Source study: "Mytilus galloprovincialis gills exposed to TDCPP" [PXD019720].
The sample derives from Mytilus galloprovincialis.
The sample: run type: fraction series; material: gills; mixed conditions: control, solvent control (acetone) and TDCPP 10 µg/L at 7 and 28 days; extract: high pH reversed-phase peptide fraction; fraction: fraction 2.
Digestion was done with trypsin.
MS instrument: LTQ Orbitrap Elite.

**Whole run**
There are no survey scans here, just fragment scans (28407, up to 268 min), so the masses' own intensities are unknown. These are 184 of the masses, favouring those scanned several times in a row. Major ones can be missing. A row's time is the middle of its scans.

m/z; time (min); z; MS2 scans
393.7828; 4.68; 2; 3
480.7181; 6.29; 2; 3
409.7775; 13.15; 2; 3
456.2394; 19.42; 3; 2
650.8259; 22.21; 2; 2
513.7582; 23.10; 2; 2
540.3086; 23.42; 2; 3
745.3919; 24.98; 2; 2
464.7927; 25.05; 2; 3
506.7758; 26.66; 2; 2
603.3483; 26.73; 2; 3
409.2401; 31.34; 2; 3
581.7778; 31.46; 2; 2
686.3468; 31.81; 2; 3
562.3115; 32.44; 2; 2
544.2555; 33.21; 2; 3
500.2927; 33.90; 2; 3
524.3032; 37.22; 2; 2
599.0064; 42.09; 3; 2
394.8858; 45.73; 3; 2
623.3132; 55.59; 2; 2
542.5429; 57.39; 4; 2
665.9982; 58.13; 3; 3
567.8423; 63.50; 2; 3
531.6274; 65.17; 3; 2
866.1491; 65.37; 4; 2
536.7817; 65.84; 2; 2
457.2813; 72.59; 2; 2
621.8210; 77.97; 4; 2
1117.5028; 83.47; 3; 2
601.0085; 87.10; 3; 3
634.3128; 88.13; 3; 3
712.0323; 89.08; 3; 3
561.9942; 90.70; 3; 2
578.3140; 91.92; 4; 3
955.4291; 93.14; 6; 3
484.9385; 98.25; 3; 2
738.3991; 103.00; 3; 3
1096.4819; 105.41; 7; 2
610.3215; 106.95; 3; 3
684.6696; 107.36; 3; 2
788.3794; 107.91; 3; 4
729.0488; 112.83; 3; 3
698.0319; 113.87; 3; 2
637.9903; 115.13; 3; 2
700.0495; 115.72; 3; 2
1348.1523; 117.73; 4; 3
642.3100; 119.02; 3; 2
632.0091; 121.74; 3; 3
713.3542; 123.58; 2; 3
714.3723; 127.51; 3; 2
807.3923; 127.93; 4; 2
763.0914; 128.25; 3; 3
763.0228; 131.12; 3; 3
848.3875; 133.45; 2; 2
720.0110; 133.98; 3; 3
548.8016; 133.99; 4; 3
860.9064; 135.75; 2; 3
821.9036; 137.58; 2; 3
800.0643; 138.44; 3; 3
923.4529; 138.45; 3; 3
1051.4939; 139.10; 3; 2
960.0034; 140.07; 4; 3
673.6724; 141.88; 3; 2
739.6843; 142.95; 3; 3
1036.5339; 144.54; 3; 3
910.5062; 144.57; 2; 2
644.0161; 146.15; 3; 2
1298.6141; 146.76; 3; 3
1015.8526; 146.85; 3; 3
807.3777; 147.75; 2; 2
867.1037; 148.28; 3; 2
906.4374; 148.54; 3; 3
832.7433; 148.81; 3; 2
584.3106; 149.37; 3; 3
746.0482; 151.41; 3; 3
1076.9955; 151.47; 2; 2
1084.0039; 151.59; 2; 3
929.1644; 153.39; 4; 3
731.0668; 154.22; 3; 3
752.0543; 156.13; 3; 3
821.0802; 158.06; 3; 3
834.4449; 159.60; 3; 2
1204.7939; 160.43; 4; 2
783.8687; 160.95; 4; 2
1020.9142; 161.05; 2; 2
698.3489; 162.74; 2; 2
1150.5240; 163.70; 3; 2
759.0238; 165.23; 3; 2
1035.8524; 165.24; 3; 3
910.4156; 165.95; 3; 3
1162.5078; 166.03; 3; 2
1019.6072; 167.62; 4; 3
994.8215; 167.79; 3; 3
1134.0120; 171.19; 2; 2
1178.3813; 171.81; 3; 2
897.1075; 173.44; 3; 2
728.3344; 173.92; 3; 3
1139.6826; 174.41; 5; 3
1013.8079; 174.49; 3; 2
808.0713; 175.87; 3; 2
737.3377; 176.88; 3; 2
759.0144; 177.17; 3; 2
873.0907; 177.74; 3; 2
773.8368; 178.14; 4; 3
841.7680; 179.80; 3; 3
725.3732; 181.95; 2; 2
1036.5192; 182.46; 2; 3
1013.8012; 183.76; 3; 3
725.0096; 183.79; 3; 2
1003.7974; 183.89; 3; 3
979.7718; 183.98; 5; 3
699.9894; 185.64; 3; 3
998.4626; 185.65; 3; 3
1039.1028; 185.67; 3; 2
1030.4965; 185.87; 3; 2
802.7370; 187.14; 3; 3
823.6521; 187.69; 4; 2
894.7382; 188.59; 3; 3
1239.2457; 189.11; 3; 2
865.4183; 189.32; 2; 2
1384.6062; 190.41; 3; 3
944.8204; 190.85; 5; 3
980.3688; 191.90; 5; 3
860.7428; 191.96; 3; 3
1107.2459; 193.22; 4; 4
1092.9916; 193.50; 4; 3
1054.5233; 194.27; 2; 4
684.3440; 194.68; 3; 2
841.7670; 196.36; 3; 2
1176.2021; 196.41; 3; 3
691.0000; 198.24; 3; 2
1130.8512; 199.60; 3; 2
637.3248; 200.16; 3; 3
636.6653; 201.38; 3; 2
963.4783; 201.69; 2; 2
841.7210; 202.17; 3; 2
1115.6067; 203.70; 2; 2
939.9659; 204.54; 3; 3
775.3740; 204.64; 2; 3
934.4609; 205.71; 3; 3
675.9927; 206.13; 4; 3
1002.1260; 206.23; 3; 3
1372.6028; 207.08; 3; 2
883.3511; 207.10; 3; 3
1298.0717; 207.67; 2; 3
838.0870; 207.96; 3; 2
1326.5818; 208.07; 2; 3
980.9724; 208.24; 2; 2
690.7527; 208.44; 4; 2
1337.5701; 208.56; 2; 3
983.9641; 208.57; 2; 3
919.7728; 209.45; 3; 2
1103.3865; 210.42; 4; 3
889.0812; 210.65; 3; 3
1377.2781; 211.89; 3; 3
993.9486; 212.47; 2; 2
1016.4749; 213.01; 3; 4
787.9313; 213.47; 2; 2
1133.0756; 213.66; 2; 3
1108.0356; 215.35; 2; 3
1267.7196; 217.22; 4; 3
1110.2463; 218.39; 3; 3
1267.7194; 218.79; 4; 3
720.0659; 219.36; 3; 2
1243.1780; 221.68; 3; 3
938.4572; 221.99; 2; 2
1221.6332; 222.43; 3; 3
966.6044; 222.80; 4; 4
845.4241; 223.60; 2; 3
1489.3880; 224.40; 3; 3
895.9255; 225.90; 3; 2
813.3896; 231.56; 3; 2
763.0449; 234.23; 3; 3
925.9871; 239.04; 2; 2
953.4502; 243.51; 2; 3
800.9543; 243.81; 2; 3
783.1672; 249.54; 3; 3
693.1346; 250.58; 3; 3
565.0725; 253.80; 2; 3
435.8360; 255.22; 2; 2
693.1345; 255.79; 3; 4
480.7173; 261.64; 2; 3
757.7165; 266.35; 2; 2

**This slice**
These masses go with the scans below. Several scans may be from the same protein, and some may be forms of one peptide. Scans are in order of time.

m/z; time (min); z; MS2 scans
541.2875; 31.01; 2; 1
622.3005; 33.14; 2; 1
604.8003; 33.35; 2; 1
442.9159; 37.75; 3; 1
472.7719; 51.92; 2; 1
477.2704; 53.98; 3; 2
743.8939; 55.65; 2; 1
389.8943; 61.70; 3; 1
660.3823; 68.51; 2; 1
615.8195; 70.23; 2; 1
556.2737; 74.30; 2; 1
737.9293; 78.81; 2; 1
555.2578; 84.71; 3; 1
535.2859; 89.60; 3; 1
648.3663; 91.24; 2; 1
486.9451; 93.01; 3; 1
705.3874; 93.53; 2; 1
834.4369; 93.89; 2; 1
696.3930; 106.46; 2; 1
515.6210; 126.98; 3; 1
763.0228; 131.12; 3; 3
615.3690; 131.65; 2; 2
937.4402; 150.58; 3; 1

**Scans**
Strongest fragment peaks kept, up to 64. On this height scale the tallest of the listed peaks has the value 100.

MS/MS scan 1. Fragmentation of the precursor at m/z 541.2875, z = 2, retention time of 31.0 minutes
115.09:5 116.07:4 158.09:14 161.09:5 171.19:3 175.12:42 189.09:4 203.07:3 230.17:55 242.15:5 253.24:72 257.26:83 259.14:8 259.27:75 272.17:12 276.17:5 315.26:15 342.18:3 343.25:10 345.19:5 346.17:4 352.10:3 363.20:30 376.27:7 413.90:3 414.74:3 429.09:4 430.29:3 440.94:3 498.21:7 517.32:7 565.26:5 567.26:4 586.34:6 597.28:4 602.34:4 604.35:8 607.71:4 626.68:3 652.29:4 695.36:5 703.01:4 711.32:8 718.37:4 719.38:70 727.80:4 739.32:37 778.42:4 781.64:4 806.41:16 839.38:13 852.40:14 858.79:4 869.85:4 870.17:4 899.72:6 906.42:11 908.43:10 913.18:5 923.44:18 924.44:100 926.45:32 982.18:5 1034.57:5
Candidates:
1) [TMT6plex]-ISSSDSTR	99%
From: Outer dense fiber protein 2 (MGAL_10B014479, A0A8B6FSY5)
Fragment matches: 158.09 -> y1-NH3, 175.12 -> y1, 230.17 -> intact tag, 259.14 -> y2-NH3, 276.17 -> y2, 315.26 -> a1, 343.25 -> b1, 345.19 -> y3-H2O, 346.17 -> y3-NH3, 363.20 -> y3, 430.29 -> b2, 517.32 -> b3, 565.26 -> y5, 586.34 -> b4-H2O, 604.35 -> b4, 652.29 -> y6, 719.38 -> b5, 739.32 -> y7, 806.41 -> b6

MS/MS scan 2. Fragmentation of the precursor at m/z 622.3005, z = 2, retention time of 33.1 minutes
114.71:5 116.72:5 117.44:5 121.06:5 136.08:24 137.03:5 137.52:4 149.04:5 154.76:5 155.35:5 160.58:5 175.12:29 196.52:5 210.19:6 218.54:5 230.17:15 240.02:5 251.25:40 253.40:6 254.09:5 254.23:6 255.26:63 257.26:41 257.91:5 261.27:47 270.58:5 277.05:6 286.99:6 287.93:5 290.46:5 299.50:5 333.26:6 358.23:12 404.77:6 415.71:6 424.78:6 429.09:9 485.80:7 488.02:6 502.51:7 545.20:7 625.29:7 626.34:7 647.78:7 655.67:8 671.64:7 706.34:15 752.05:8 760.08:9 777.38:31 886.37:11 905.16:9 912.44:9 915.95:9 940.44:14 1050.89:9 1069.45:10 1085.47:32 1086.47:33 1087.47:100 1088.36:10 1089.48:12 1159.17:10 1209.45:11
Candidates:
1) [TMT6plex]-QC[Carbamidomethyl]TSAYER	75%
From: Mab-21-like nucleotidyltransferase domain-containing protein (MGAL_10B028545, A0A8B6GA12), if the peptide is right
Fragment matches: 136.08 -> Imm-Y, 175.12 -> y1, 230.17 -> intact tag, 358.23 -> b1, 625.29 -> y5, 706.34 -> b4, 777.38 -> b5, 886.37 -> y7, 912.44 -> a6, 940.44 -> b6

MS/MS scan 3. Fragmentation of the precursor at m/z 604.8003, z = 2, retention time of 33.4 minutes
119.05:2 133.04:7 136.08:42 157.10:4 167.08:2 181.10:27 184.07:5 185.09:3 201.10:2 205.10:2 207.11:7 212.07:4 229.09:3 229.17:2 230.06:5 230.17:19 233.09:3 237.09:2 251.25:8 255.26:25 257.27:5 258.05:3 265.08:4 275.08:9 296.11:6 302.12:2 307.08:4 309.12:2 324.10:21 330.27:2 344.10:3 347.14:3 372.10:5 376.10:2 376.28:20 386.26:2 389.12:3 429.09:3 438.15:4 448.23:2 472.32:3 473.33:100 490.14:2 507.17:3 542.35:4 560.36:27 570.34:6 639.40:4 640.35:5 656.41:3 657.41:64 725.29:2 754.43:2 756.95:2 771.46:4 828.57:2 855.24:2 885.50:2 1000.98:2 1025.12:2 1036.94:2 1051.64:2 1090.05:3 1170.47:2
Candidates:
1) YC[Carbamidomethyl]NNPSPK[TMT6plex]	99%
From: Uncharacterized protein (MGAL_10B020862, A0A8B6ERS9)
Fragment matches: 133.04 -> Imm-C(cam), 136.08 -> Imm-Y, 157.10 -> internal PS-CO, 167.08 -> internal PS-H2O, 185.09 -> internal PS, 201.10 -> internal NN-CO, 229.09 -> internal NN, 230.17 -> intact tag, 275.08 -> internal C[Carbamidomethyl]N, 296.11 -> a2, 324.10 -> b2, 376.28 -> y1, 389.12 -> internal C[Carbamidomethyl]NN, 438.15 -> b3, 473.33 -> y2, 542.35 -> y3-H2O, 560.36 -> y3, 639.40 -> y4-H2O, 657.41 -> y4, 754.43 -> y5-NH3, 771.46 -> y5, 885.50 -> y6

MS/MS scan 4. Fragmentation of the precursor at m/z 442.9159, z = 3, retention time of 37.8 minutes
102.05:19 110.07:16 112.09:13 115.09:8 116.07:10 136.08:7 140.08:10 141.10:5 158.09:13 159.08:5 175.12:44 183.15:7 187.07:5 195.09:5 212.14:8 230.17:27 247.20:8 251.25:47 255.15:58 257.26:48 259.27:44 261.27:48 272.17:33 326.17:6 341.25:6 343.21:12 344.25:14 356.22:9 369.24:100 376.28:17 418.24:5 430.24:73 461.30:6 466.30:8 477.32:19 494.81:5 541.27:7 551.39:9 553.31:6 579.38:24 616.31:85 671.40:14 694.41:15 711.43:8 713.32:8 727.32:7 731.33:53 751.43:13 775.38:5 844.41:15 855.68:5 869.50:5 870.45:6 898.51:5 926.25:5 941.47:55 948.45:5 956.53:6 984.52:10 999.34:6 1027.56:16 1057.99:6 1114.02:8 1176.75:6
Candidates:
1) [TMT6plex]-RPLDGESAPR	99%
From: Uncharacterized protein (MGAL_10B042154, A0A8B6FP06)
Fragment matches: 102.05 -> Imm-E, 112.09 -> Imm-R-NH3, 158.09 -> y1-NH3, 159.08 -> internal SA, 175.12 -> y1, 187.07 -> internal GE, 230.17 -> intact tag, 255.15 -> y2-NH3, 272.17 -> y2, 326.17 -> internal PLD, 343.21 -> y3, 356.22 -> b4²⁺, 430.24 -> y4, 466.30 -> b2-NH3, 541.27 -> y5-H2O, 579.38 -> b3-NH3, 616.31 -> y6, 694.41 -> b4-NH3, 711.43 -> b4, 713.32 -> y7-H2O, 731.33 -> y7, 751.43 -> b5-NH3, 844.41 -> y8, 941.47 -> y9, 984.52 -> b7

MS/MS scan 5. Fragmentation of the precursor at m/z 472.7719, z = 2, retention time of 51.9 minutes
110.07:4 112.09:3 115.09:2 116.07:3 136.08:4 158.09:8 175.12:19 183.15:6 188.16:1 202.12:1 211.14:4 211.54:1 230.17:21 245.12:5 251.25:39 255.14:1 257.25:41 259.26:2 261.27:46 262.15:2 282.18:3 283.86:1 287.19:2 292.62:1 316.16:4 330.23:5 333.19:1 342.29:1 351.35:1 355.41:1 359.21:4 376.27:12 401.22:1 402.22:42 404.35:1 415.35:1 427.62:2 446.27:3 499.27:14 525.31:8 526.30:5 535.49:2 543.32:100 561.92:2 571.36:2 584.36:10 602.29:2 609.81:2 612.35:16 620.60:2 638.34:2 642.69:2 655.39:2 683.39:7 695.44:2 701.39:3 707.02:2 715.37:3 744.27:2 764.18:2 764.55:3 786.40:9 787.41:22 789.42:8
Candidates:
1) [TMT6plex]-GDPLASR	99%
From: C2 domain-containing protein (MGAL_10B067015, A0A8B6FZ76)
Fragment matches: 112.09 -> Imm-R-NH3, 158.09 -> y1-NH3, 175.12 -> y1, 183.15 -> internal PL-CO, 211.14 -> internal PL, 230.17 -> intact tag, 245.12 -> y2-NH3, 262.15 -> y2, 282.18 -> internal PLA, 287.19 -> b1, 316.16 -> y3-NH3, 333.19 -> y3, 402.22 -> b2, 446.27 -> y4, 499.27 -> b3, 525.31 -> y5-H2O, 526.30 -> y5-NH3, 543.32 -> y5, 584.36 -> a4, 612.35 -> b4, 655.39 -> a5, 683.39 -> b5

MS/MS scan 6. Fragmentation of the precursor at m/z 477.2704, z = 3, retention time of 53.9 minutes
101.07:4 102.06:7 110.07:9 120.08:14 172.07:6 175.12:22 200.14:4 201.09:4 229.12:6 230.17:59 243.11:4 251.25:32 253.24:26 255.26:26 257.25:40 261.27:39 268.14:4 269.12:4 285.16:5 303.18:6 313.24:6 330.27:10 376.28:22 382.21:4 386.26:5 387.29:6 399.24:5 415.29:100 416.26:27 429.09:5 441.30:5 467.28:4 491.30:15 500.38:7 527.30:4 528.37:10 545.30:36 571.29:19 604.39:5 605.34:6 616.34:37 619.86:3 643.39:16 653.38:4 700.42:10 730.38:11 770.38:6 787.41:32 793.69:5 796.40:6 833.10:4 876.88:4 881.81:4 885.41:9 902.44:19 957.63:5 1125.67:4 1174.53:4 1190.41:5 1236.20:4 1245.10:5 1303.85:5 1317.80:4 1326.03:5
Candidates:
1) GK[TMT6plex]LDGNAELQR	99%
From: a variant or close relative of Isocitrate dehydrogenase [NADP] (I1VYX4)
Fragment matches: 101.07 -> Imm-Q, 102.06 -> Imm-E, 172.07 -> internal GN, 175.12 -> y1, 201.09 -> internal AE, 229.12 -> internal LD, 230.17 -> intact tag, 243.11 -> internal GNA, 303.18 -> y2, 387.29 -> a2, 399.24 -> y3-NH3, 415.29 -> b2, 416.26 -> y3, 500.38 -> a3, 527.30 -> y4-H2O, 528.37 -> b3, 545.30 -> y4, 616.34 -> y5, 643.39 -> b4, 700.42 -> b5, 730.38 -> y6, 770.38 -> y7-NH3, 787.41 -> y7, 885.41 -> y8-NH3, 902.44 -> y8

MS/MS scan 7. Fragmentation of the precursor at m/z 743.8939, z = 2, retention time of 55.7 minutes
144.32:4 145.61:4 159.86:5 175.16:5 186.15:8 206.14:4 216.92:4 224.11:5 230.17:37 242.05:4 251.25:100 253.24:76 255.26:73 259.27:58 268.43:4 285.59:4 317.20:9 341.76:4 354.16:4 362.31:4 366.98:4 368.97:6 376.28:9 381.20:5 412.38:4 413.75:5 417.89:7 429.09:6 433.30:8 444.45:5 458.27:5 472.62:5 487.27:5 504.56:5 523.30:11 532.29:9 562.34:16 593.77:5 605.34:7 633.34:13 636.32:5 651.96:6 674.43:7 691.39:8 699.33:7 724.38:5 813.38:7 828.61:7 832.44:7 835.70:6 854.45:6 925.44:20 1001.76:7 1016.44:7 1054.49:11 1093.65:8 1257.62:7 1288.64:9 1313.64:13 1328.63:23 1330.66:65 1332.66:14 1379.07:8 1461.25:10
Candidates:
1) [TMT6plex]-STNTYEEGK[TMT6plex]	90%
From: Lipocalin/cytosolic fatty-acid binding domain-containing protein (MGAL_10B080599, A0A8B6DQX4)
Fragment matches: 230.17 -> intact tag, 317.20 -> b1, 376.28 -> y1, 433.30 -> y2, 532.29 -> b3, 562.34 -> y3, 633.34 -> b4, 691.39 -> y4, 854.45 -> y5, 925.44 -> b6, 1054.49 -> b7

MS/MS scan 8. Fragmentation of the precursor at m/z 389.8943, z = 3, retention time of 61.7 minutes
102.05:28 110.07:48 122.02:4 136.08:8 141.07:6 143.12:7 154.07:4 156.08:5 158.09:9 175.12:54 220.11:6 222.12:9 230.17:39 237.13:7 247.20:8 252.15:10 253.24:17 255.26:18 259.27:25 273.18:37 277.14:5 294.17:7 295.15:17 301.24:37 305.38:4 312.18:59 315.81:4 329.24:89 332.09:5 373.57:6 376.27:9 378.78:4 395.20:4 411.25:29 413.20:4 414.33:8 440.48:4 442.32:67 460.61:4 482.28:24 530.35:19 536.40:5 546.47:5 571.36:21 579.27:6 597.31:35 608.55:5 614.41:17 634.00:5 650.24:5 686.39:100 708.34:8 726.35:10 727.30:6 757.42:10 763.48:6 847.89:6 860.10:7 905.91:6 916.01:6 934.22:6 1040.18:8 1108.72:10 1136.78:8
Candidates:
1) [TMT6plex]-VIEDAVHR	99%
From: Isocitrate dehydrogenase [NAD] subunit, mitochondrial (MGAL_10B030335, A0A8B6BIP2)
Fragment matches: 102.05 -> Imm-E, 110.07 -> Imm-H, 158.09 -> y1-NH3, 175.12 -> y1, 230.17 -> intact tag, 237.13 -> internal VH, 294.17 -> y2-H2O, 295.15 -> y2-NH3, 301.24 -> a1, 312.18 -> y2, 329.24 -> b1, 411.25 -> y3, 414.33 -> a2, 442.32 -> b2, 482.28 -> y4, 571.36 -> b3, 597.31 -> y5, 686.39 -> b4, 708.34 -> y6-H2O, 726.35 -> y6, 757.42 -> b5

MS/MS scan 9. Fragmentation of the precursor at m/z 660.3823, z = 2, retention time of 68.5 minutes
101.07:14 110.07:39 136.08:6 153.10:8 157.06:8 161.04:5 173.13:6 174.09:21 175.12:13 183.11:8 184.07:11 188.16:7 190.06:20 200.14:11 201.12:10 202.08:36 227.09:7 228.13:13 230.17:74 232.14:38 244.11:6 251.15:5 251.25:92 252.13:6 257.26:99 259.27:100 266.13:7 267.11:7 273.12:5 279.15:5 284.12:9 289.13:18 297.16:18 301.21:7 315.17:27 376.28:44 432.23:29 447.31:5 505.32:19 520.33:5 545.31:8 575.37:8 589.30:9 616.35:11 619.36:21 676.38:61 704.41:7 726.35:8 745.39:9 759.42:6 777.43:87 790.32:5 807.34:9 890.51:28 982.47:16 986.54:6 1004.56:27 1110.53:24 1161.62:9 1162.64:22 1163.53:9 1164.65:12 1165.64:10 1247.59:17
Candidates:
1) [TMT6plex]-SDIAEQAK[TMT6plex]	90%
From: peptidylprolyl isomerase (MGAL_10B091567, A0A8B6G549)
Fragment matches: 101.07 -> Imm-Q, 230.17 -> intact tag, 376.28 -> y1, 432.23 -> b2, 447.31 -> y2, 545.31 -> b3, 575.37 -> y3, 616.35 -> b4, 704.41 -> y4, 745.39 -> b5, 986.54 -> y7-NH3

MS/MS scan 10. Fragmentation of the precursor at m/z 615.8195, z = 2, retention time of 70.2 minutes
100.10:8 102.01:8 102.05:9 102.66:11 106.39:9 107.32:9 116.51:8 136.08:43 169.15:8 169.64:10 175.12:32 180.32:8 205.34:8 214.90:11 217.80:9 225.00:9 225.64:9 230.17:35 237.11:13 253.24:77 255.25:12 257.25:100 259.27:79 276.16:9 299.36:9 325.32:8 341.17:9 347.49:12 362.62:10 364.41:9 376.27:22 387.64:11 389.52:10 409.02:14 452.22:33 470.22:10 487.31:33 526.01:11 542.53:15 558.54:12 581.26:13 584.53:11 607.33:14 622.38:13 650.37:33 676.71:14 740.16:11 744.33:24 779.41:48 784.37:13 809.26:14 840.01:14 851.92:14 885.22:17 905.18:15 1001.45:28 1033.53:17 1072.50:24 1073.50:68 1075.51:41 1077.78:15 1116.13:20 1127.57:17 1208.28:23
Candidates:
1) [TMT6plex]-SGIYEYNR	35%
From: Uncharacterized protein (MGAL_10B042154, A0A8B6FP06), if the peptide is right
Fragment matches: 102.05 -> Imm-E, 136.08 -> Imm-Y, 175.12 -> y1, 230.17 -> intact tag, 452.22 -> y3, 487.31 -> b3, 581.26 -> y4, 622.38 -> a4, 650.37 -> b4, 744.33 -> y5, 779.41 -> b5

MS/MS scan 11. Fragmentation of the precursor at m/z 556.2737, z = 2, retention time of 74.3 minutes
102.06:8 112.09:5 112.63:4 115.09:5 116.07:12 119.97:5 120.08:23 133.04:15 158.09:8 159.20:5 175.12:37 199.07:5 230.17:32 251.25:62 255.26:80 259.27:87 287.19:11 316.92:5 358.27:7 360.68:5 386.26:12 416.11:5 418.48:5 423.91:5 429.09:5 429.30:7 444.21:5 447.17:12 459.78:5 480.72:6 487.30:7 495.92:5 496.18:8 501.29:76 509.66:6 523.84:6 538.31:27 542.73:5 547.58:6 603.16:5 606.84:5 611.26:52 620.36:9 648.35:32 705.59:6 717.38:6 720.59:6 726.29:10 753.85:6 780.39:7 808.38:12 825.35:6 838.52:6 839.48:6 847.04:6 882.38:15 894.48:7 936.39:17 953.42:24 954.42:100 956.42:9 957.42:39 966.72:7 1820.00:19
Candidates:
1) [TMT6plex]-GVDFC[Carbamidomethyl]ER	99%
From: Formin-binding protein 1 (MGAL_10B045185, A0A8B6GB63)
Fragment matches: 102.06 -> Imm-E, 112.09 -> Imm-R-NH3, 120.08 -> Imm-F, 133.04 -> Imm-C(cam), 158.09 -> y1-NH3, 175.12 -> y1, 230.17 -> intact tag, 287.19 -> b1, 358.27 -> a2, 386.26 -> b2, 447.17 -> y3-NH3, 501.29 -> b3, 611.26 -> y4, 620.36 -> a4, 648.35 -> b4, 726.29 -> y5, 780.39 -> a5, 808.38 -> b5, 825.35 -> y6

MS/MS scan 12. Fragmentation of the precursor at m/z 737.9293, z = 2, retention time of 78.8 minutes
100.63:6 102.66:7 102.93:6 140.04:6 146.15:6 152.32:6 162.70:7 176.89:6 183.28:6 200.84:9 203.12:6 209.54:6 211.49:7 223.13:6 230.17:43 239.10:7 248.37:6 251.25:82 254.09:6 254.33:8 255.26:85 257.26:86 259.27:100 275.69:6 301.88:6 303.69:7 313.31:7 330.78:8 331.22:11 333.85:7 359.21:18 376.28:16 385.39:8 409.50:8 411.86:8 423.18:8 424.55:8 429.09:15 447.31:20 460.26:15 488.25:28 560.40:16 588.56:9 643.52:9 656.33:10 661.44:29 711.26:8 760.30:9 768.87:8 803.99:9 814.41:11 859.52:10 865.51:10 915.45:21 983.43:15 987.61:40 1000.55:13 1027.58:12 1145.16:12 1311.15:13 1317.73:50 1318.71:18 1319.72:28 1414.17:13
Candidates:
1) [TMT6plex]-EEPTQTLAK[TMT6plex]	99%
From: PID domain-containing protein (MGAL_10B082430, A0A8B6CF89)
Fragment matches: 230.17 -> intact tag, 331.22 -> a1, 359.21 -> b1, 376.28 -> y1, 447.31 -> y2, 460.26 -> a2, 488.25 -> b2, 560.40 -> y3, 661.44 -> y4, 814.41 -> b5, 915.45 -> b6, 987.61 -> y7

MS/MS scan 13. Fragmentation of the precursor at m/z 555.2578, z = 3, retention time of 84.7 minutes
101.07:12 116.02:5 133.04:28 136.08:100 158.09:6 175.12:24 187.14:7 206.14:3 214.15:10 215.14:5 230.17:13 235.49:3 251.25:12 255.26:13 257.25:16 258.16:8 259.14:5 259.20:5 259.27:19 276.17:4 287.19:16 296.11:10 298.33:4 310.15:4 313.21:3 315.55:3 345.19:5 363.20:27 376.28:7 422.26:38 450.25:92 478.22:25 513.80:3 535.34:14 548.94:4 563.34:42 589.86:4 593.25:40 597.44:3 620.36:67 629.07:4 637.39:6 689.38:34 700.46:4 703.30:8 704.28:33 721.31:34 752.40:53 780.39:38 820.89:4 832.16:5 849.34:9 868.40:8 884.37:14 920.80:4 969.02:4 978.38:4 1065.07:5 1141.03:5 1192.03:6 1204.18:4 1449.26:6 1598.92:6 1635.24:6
Candidates:
1) [TMT6plex]-GYIGC[Carbamidomethyl]YQDDSTR	99%
From: WSC domain-containing protein (MGAL_10B078032, A0A8B6CJD5)
Fragment matches: 101.07 -> Imm-Q, 133.04 -> Imm-C(cam), 136.08 -> Imm-Y, 158.09 -> y1-NH3, 175.12 -> y1, 230.17 -> intact tag, 258.16 -> y2-H2O, 259.14 -> y2-NH3, 259.20 -> a1, 276.17 -> y2, 287.19 -> b1, 345.19 -> y3-H2O, 363.20 -> y3, 422.26 -> a2, 450.25 -> b2, 478.22 -> y4, 535.34 -> a3, 563.34 -> b3, 593.25 -> y5, 620.36 -> b4, 703.30 -> y6-H2O, 704.28 -> y6-NH3, 721.31 -> y6, 752.40 -> a5, 780.39 -> b5, 884.37 -> y7

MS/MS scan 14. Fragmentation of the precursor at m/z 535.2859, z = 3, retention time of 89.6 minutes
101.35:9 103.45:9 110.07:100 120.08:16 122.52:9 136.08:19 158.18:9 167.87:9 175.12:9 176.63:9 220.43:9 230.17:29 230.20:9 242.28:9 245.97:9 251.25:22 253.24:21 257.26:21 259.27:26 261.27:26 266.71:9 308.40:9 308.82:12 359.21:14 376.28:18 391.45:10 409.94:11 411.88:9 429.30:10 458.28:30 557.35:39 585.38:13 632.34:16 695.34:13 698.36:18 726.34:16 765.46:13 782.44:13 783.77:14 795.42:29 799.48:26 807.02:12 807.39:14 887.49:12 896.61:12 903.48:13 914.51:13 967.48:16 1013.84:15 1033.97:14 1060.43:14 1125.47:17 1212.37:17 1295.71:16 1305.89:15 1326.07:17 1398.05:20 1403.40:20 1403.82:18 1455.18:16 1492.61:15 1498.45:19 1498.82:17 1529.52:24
Candidates:
1) [TMT6plex]-EVVHDPNFVYR	98%
From: Uncharacterized protein (MGAL_10B055846, A0A8B6FNK9)
Fragment matches: 110.07 -> Imm-H, 120.08 -> Imm-F, 136.08 -> Imm-Y, 175.12 -> y1, 230.17 -> intact tag, 359.21 -> b1, 458.28 -> b2, 557.35 -> b3, 698.36 -> y5, 795.42 -> y6

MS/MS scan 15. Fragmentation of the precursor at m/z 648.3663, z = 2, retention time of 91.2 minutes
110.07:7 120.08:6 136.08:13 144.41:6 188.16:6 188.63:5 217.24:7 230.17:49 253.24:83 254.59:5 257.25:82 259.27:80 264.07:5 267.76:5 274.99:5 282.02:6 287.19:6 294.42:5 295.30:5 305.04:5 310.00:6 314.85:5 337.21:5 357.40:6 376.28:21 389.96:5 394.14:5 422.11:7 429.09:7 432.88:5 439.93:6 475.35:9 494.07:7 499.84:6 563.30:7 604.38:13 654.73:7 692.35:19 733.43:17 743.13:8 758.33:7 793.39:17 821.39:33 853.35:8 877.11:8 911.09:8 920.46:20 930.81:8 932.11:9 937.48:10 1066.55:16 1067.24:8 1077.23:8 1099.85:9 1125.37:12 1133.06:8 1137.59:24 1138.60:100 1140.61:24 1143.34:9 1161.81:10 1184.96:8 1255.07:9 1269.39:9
Candidates:
1) [TMT6plex]-GFEEEVK[TMT6plex]	65%
From: Non-homologous end-joining factor 1 (MGAL_10B068225, A0A8B6CY54), if the peptide is right
Fragment matches: 120.08 -> Imm-F, 230.17 -> intact tag, 287.19 -> b1, 376.28 -> y1, 475.35 -> y2, 563.30 -> b3, 604.38 -> y3, 692.35 -> b4, 733.43 -> y4, 793.39 -> a5, 821.39 -> b5, 920.46 -> b6

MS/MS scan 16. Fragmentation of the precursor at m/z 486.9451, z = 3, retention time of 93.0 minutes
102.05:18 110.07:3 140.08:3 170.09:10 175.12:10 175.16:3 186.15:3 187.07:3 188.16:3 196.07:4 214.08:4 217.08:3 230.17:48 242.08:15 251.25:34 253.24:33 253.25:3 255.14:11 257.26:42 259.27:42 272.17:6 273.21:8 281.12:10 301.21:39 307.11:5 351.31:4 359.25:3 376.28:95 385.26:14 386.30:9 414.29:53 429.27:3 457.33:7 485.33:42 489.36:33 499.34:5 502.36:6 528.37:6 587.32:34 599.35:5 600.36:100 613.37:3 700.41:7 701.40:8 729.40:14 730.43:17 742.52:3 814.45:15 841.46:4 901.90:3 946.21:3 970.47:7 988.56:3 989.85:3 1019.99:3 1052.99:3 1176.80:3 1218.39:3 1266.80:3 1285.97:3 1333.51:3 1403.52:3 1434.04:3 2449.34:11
Candidates:
1) [TMT6plex]-ALADEGS[Dehydrated]DIK[TMT6plex]	80%
2) [TMT6plex]-ALADEGSD[Dehydrated]IK[TMT6plex]	10%
From: Protein disulfide-isomerase (MGAL_10B011470, A0A8B6EJ02)
Fragment matches (top candidate): 102.05 -> Imm-E, 187.07 -> internal AD, 230.17 -> intact tag, 242.08 -> internal GS[Dehydrated]D, 273.21 -> a1, 301.21 -> b1, 359.25 -> y1-NH3, 376.28 -> y1, 386.30 -> a2, 414.29 -> b2, 457.33 -> a3, 485.33 -> b3, 489.36 -> y2, 600.36 -> b4, 701.40 -> a5, 729.40 -> b5, 730.43 -> y5, 841.46 -> y6-H2O, 970.47 -> b8

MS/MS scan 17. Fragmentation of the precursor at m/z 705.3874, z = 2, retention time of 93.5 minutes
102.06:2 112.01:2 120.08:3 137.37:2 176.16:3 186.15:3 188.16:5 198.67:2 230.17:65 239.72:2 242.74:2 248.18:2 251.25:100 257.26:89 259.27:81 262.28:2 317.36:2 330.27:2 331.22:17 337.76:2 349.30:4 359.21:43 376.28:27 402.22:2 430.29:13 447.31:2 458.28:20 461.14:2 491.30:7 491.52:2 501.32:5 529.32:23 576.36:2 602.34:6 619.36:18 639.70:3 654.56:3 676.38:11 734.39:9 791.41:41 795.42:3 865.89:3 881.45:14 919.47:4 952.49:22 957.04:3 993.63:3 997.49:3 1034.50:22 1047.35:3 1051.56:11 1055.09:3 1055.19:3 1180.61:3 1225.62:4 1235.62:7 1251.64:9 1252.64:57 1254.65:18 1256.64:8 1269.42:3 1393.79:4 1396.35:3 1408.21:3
Candidates:
1) [TMT6plex]-EVAFDQDK[TMT6plex]	99%
From: Protein disulfide-isomerase (MGAL_10B011470, A0A8B6EJ02)
Fragment matches: 102.06 -> Imm-E, 120.08 -> Imm-F, 230.17 -> intact tag, 331.22 -> a1, 359.21 -> b1, 376.28 -> y1, 430.29 -> a2, 458.28 -> b2, 491.30 -> y2, 501.32 -> a3, 529.32 -> b3, 602.34 -> y3-NH3, 619.36 -> y3, 676.38 -> b4, 734.39 -> y4, 791.41 -> b5, 881.45 -> y5, 919.47 -> b6, 952.49 -> y6, 1034.50 -> b7, 1051.56 -> y7

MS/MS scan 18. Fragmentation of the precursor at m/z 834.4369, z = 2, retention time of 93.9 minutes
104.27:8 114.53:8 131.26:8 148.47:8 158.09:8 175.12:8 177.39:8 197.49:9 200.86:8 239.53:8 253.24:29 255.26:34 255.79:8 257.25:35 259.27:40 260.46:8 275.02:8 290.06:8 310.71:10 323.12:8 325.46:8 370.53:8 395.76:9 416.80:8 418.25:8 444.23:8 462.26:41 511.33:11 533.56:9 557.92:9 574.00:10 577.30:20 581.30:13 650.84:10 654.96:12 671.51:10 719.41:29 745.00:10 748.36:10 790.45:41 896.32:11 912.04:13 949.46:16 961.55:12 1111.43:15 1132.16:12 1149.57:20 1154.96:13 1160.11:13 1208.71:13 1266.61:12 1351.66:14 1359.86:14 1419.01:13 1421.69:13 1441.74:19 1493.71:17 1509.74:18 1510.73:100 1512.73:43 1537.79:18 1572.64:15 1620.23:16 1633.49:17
Candidates:
1) [TMT6plex]-STTSLAVSDDSLSR	99%
From: Formin-binding protein 1 (MGAL_10B045185, A0A8B6GB63)
Fragment matches: 158.09 -> y1-NH3, 175.12 -> y1, 418.25 -> b2, 462.26 -> y4, 577.30 -> y5, 719.41 -> b5, 790.45 -> b6, 949.46 -> y9, 1149.57 -> y11, 1351.66 -> y13

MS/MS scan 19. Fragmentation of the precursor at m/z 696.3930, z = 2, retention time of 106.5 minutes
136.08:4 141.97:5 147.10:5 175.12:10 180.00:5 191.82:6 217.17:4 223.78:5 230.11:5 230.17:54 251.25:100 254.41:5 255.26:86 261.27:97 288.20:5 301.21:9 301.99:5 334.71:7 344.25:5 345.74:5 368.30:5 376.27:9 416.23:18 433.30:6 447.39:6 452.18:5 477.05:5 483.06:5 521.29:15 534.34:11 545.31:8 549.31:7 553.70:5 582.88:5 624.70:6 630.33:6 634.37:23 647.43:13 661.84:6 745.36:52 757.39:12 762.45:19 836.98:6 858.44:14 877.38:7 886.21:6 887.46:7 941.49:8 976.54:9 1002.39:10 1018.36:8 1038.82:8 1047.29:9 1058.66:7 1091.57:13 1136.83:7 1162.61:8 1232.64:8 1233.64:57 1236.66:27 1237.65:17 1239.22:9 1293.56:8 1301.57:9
Candidates:
1) [TMT6plex]-ADVDDLTGK[TMT6plex]	99%
From: Uncharacterized protein (MGAL_10B066915, A0A8B6GLU9)
Fragment matches: 230.17 -> intact tag, 301.21 -> b1, 376.27 -> y1, 416.23 -> b2, 433.30 -> y2, 534.34 -> y3, 630.33 -> b4, 647.43 -> y4, 745.36 -> b5, 762.45 -> y5, 858.44 -> b6, 976.54 -> y7, 1091.57 -> y8

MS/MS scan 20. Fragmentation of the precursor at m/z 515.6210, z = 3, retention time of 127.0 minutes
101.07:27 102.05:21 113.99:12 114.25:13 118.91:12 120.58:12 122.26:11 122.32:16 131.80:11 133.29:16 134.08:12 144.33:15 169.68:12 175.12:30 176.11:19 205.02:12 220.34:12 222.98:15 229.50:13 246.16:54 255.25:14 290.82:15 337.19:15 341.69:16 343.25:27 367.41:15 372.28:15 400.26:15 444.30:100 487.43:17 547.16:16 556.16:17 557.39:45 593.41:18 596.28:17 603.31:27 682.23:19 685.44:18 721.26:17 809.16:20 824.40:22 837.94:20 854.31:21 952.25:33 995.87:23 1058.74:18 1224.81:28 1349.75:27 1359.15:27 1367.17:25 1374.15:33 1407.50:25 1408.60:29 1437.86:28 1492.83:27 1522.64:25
Candidates:
1) [TMT6plex]-ITIQQELEDAR	99%
From: Paramyosin (O96064)
Fragment matches: 101.07 -> Imm-Q, 102.05 -> Imm-E, 175.12 -> y1, 246.16 -> y2, 343.25 -> b1, 444.30 -> b2, 557.39 -> b3, 603.31 -> y5, 685.44 -> b4

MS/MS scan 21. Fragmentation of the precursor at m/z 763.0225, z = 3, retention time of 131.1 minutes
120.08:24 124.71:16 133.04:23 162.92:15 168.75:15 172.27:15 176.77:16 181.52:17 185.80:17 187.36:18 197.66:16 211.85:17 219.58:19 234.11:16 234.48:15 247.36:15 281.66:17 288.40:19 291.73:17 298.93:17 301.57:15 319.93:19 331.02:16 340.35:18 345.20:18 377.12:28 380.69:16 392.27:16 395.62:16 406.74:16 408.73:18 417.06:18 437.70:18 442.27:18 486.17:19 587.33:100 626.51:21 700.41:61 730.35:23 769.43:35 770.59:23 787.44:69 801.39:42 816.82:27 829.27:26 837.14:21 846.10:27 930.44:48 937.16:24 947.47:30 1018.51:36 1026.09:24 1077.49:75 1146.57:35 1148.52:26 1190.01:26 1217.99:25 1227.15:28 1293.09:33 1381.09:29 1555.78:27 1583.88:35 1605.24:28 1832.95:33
Candidates:
1) [TMT6plex]-DLELSC[Carbamidomethyl]AQFEATEQNM[Oxidation]R	90%
From: Paramyosin (O96064)
Fragment matches: 120.08 -> Imm-F, 133.04 -> Imm-C(cam), 345.20 -> b1, 587.33 -> b3, 700.41 -> b4, 730.35 -> y6-CH4SO, 769.43 -> b5-H2O, 787.44 -> b5, 801.39 -> y7-CH4SO, 947.47 -> b6, 1018.51 -> b7, 1146.57 -> b8

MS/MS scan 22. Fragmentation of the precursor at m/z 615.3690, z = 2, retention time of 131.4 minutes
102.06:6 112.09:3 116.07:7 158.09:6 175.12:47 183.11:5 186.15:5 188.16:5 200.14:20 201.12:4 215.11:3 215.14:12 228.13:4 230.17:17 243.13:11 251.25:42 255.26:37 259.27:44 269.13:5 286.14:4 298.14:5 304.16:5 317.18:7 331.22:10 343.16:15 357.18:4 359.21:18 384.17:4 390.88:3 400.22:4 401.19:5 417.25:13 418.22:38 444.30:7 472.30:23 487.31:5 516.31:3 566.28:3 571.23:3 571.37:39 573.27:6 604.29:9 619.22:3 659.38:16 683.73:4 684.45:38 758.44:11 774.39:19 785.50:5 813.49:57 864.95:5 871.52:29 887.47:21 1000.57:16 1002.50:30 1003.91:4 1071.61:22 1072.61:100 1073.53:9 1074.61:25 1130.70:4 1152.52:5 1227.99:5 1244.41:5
Candidates:
1) [TMT6plex]-ELVLEIER	99%
From: Centrosomal protein CEP135 (MGAL_10B079780, A0A8B6DNA3)
Fragment matches: 102.06 -> Imm-E, 112.09 -> Imm-R-NH3, 158.09 -> y1-NH3, 175.12 -> y1, 230.17 -> intact tag, 304.16 -> y2, 331.22 -> a1, 359.21 -> b1, 400.22 -> y3-NH3, 417.25 -> y3, 444.30 -> a2, 472.30 -> b2, 571.37 -> b3, 659.38 -> y5, 684.45 -> b4, 758.44 -> y6, 785.50 -> a5, 813.49 -> b5, 871.52 -> y7

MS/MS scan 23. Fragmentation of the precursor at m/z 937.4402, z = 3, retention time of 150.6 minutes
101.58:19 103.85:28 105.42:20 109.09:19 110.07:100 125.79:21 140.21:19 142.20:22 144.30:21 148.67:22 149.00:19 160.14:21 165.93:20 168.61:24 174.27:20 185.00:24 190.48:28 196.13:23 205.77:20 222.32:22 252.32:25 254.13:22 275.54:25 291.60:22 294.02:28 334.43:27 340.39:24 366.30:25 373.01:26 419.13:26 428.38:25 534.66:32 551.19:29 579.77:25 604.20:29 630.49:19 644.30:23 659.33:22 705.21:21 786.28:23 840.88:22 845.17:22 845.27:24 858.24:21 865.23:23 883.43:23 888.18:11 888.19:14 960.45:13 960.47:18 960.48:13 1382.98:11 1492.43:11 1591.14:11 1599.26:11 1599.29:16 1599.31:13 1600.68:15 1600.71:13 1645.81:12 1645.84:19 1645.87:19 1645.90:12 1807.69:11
Candidates: not identified

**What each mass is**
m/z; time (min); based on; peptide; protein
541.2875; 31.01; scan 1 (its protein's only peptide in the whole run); [TMT6plex]-ISSSDSTR; Outer dense fiber protein 2 (A0A8B6FSY5) (rests on one peptide)
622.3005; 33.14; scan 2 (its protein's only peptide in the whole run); [TMT6plex]-QC[Carbamidomethyl]TSAYER (uncertain); Mab-21-like nucleotidyltransferase domain-containing protein (A0A8B6GA12), if the peptide is right (rests on one peptide)
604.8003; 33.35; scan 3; YC[Carbamidomethyl]NNPSPK[TMT6plex]; Uncharacterized protein (A0A8B6ERS9)
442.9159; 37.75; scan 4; [TMT6plex]-RPLDGESAPR; Uncharacterized protein (A0A8B6FP06)
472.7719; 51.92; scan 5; [TMT6plex]-GDPLASR; C2 domain-containing protein (A0A8B6FZ76)
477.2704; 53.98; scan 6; GK[TMT6plex]LDGNAELQR; a variant or close relative of Isocitrate dehydrogenase [NADP] (I1VYX4)
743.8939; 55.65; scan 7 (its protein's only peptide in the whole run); [TMT6plex]-STNTYEEGK[TMT6plex]; Lipocalin/cytosolic fatty-acid binding domain-containing protein (A0A8B6DQX4) (rests on one peptide)
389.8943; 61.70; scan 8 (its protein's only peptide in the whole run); [TMT6plex]-VIEDAVHR; Isocitrate dehydrogenase [NAD] subunit, mitochondrial (A0A8B6BIP2) (rests on one peptide)
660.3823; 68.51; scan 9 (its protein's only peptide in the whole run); [TMT6plex]-SDIAEQAK[TMT6plex]; peptidylprolyl isomerase (A0A8B6G549) (rests on one peptide)
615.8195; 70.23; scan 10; [TMT6plex]-SGIYEYNR (only a guess); Uncharacterized protein (A0A8B6FP06), if the peptide is right
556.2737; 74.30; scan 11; [TMT6plex]-GVDFC[Carbamidomethyl]ER; Formin-binding protein 1 (A0A8B6GB63)
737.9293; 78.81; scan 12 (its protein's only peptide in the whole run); [TMT6plex]-EEPTQTLAK[TMT6plex]; PID domain-containing protein (A0A8B6CF89) (rests on one peptide)
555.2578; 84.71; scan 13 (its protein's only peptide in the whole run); [TMT6plex]-GYIGC[Carbamidomethyl]YQDDSTR; WSC domain-containing protein (A0A8B6CJD5) (rests on one peptide)
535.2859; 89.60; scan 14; [TMT6plex]-EVVHDPNFVYR; Uncharacterized protein (A0A8B6FNK9)
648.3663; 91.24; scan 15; [TMT6plex]-GFEEEVK[TMT6plex] (uncertain); Non-homologous end-joining factor 1 (A0A8B6CY54), if the peptide is right
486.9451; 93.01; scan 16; [TMT6plex]-ALADEGS[Dehydrated]DIK[TMT6plex] (site uncertain); Protein disulfide-isomerase (A0A8B6EJ02)
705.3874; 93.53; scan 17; [TMT6plex]-EVAFDQDK[TMT6plex]; Protein disulfide-isomerase (A0A8B6EJ02)
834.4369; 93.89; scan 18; [TMT6plex]-STTSLAVSDDSLSR; Formin-binding protein 1 (A0A8B6GB63)
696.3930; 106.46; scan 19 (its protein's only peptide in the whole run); [TMT6plex]-ADVDDLTGK[TMT6plex]; Uncharacterized protein (A0A8B6GLU9) (rests on one peptide)
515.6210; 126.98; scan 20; [TMT6plex]-ITIQQELEDAR; Paramyosin (O96064)
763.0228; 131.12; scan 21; [TMT6plex]-DLELSC[Carbamidomethyl]AQFEATEQNM[Oxidation]R; Paramyosin (O96064)
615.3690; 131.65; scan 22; [TMT6plex]-ELVLEIER; Centrosomal protein CEP135 (A0A8B6DNA3)
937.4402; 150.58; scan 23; not assigned; -

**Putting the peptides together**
- Scans 11 and 18: 2 peptides of Formin-binding protein 1 (MGAL_10B045185, A0A8B6GB63). These scans cover residues 34-40 and 448-461 of its 591 residues.
- Scans 16 and 17: 2 peptides of Protein disulfide-isomerase (MGAL_10B011470, A0A8B6EJ02). These scans cover residues 68-77 and 375-382 of its 497 residues.
- Scans 20 and 21: 2 peptides of Paramyosin (O96064). These scans cover residues 102-118 and 605-615 of its 864 residues.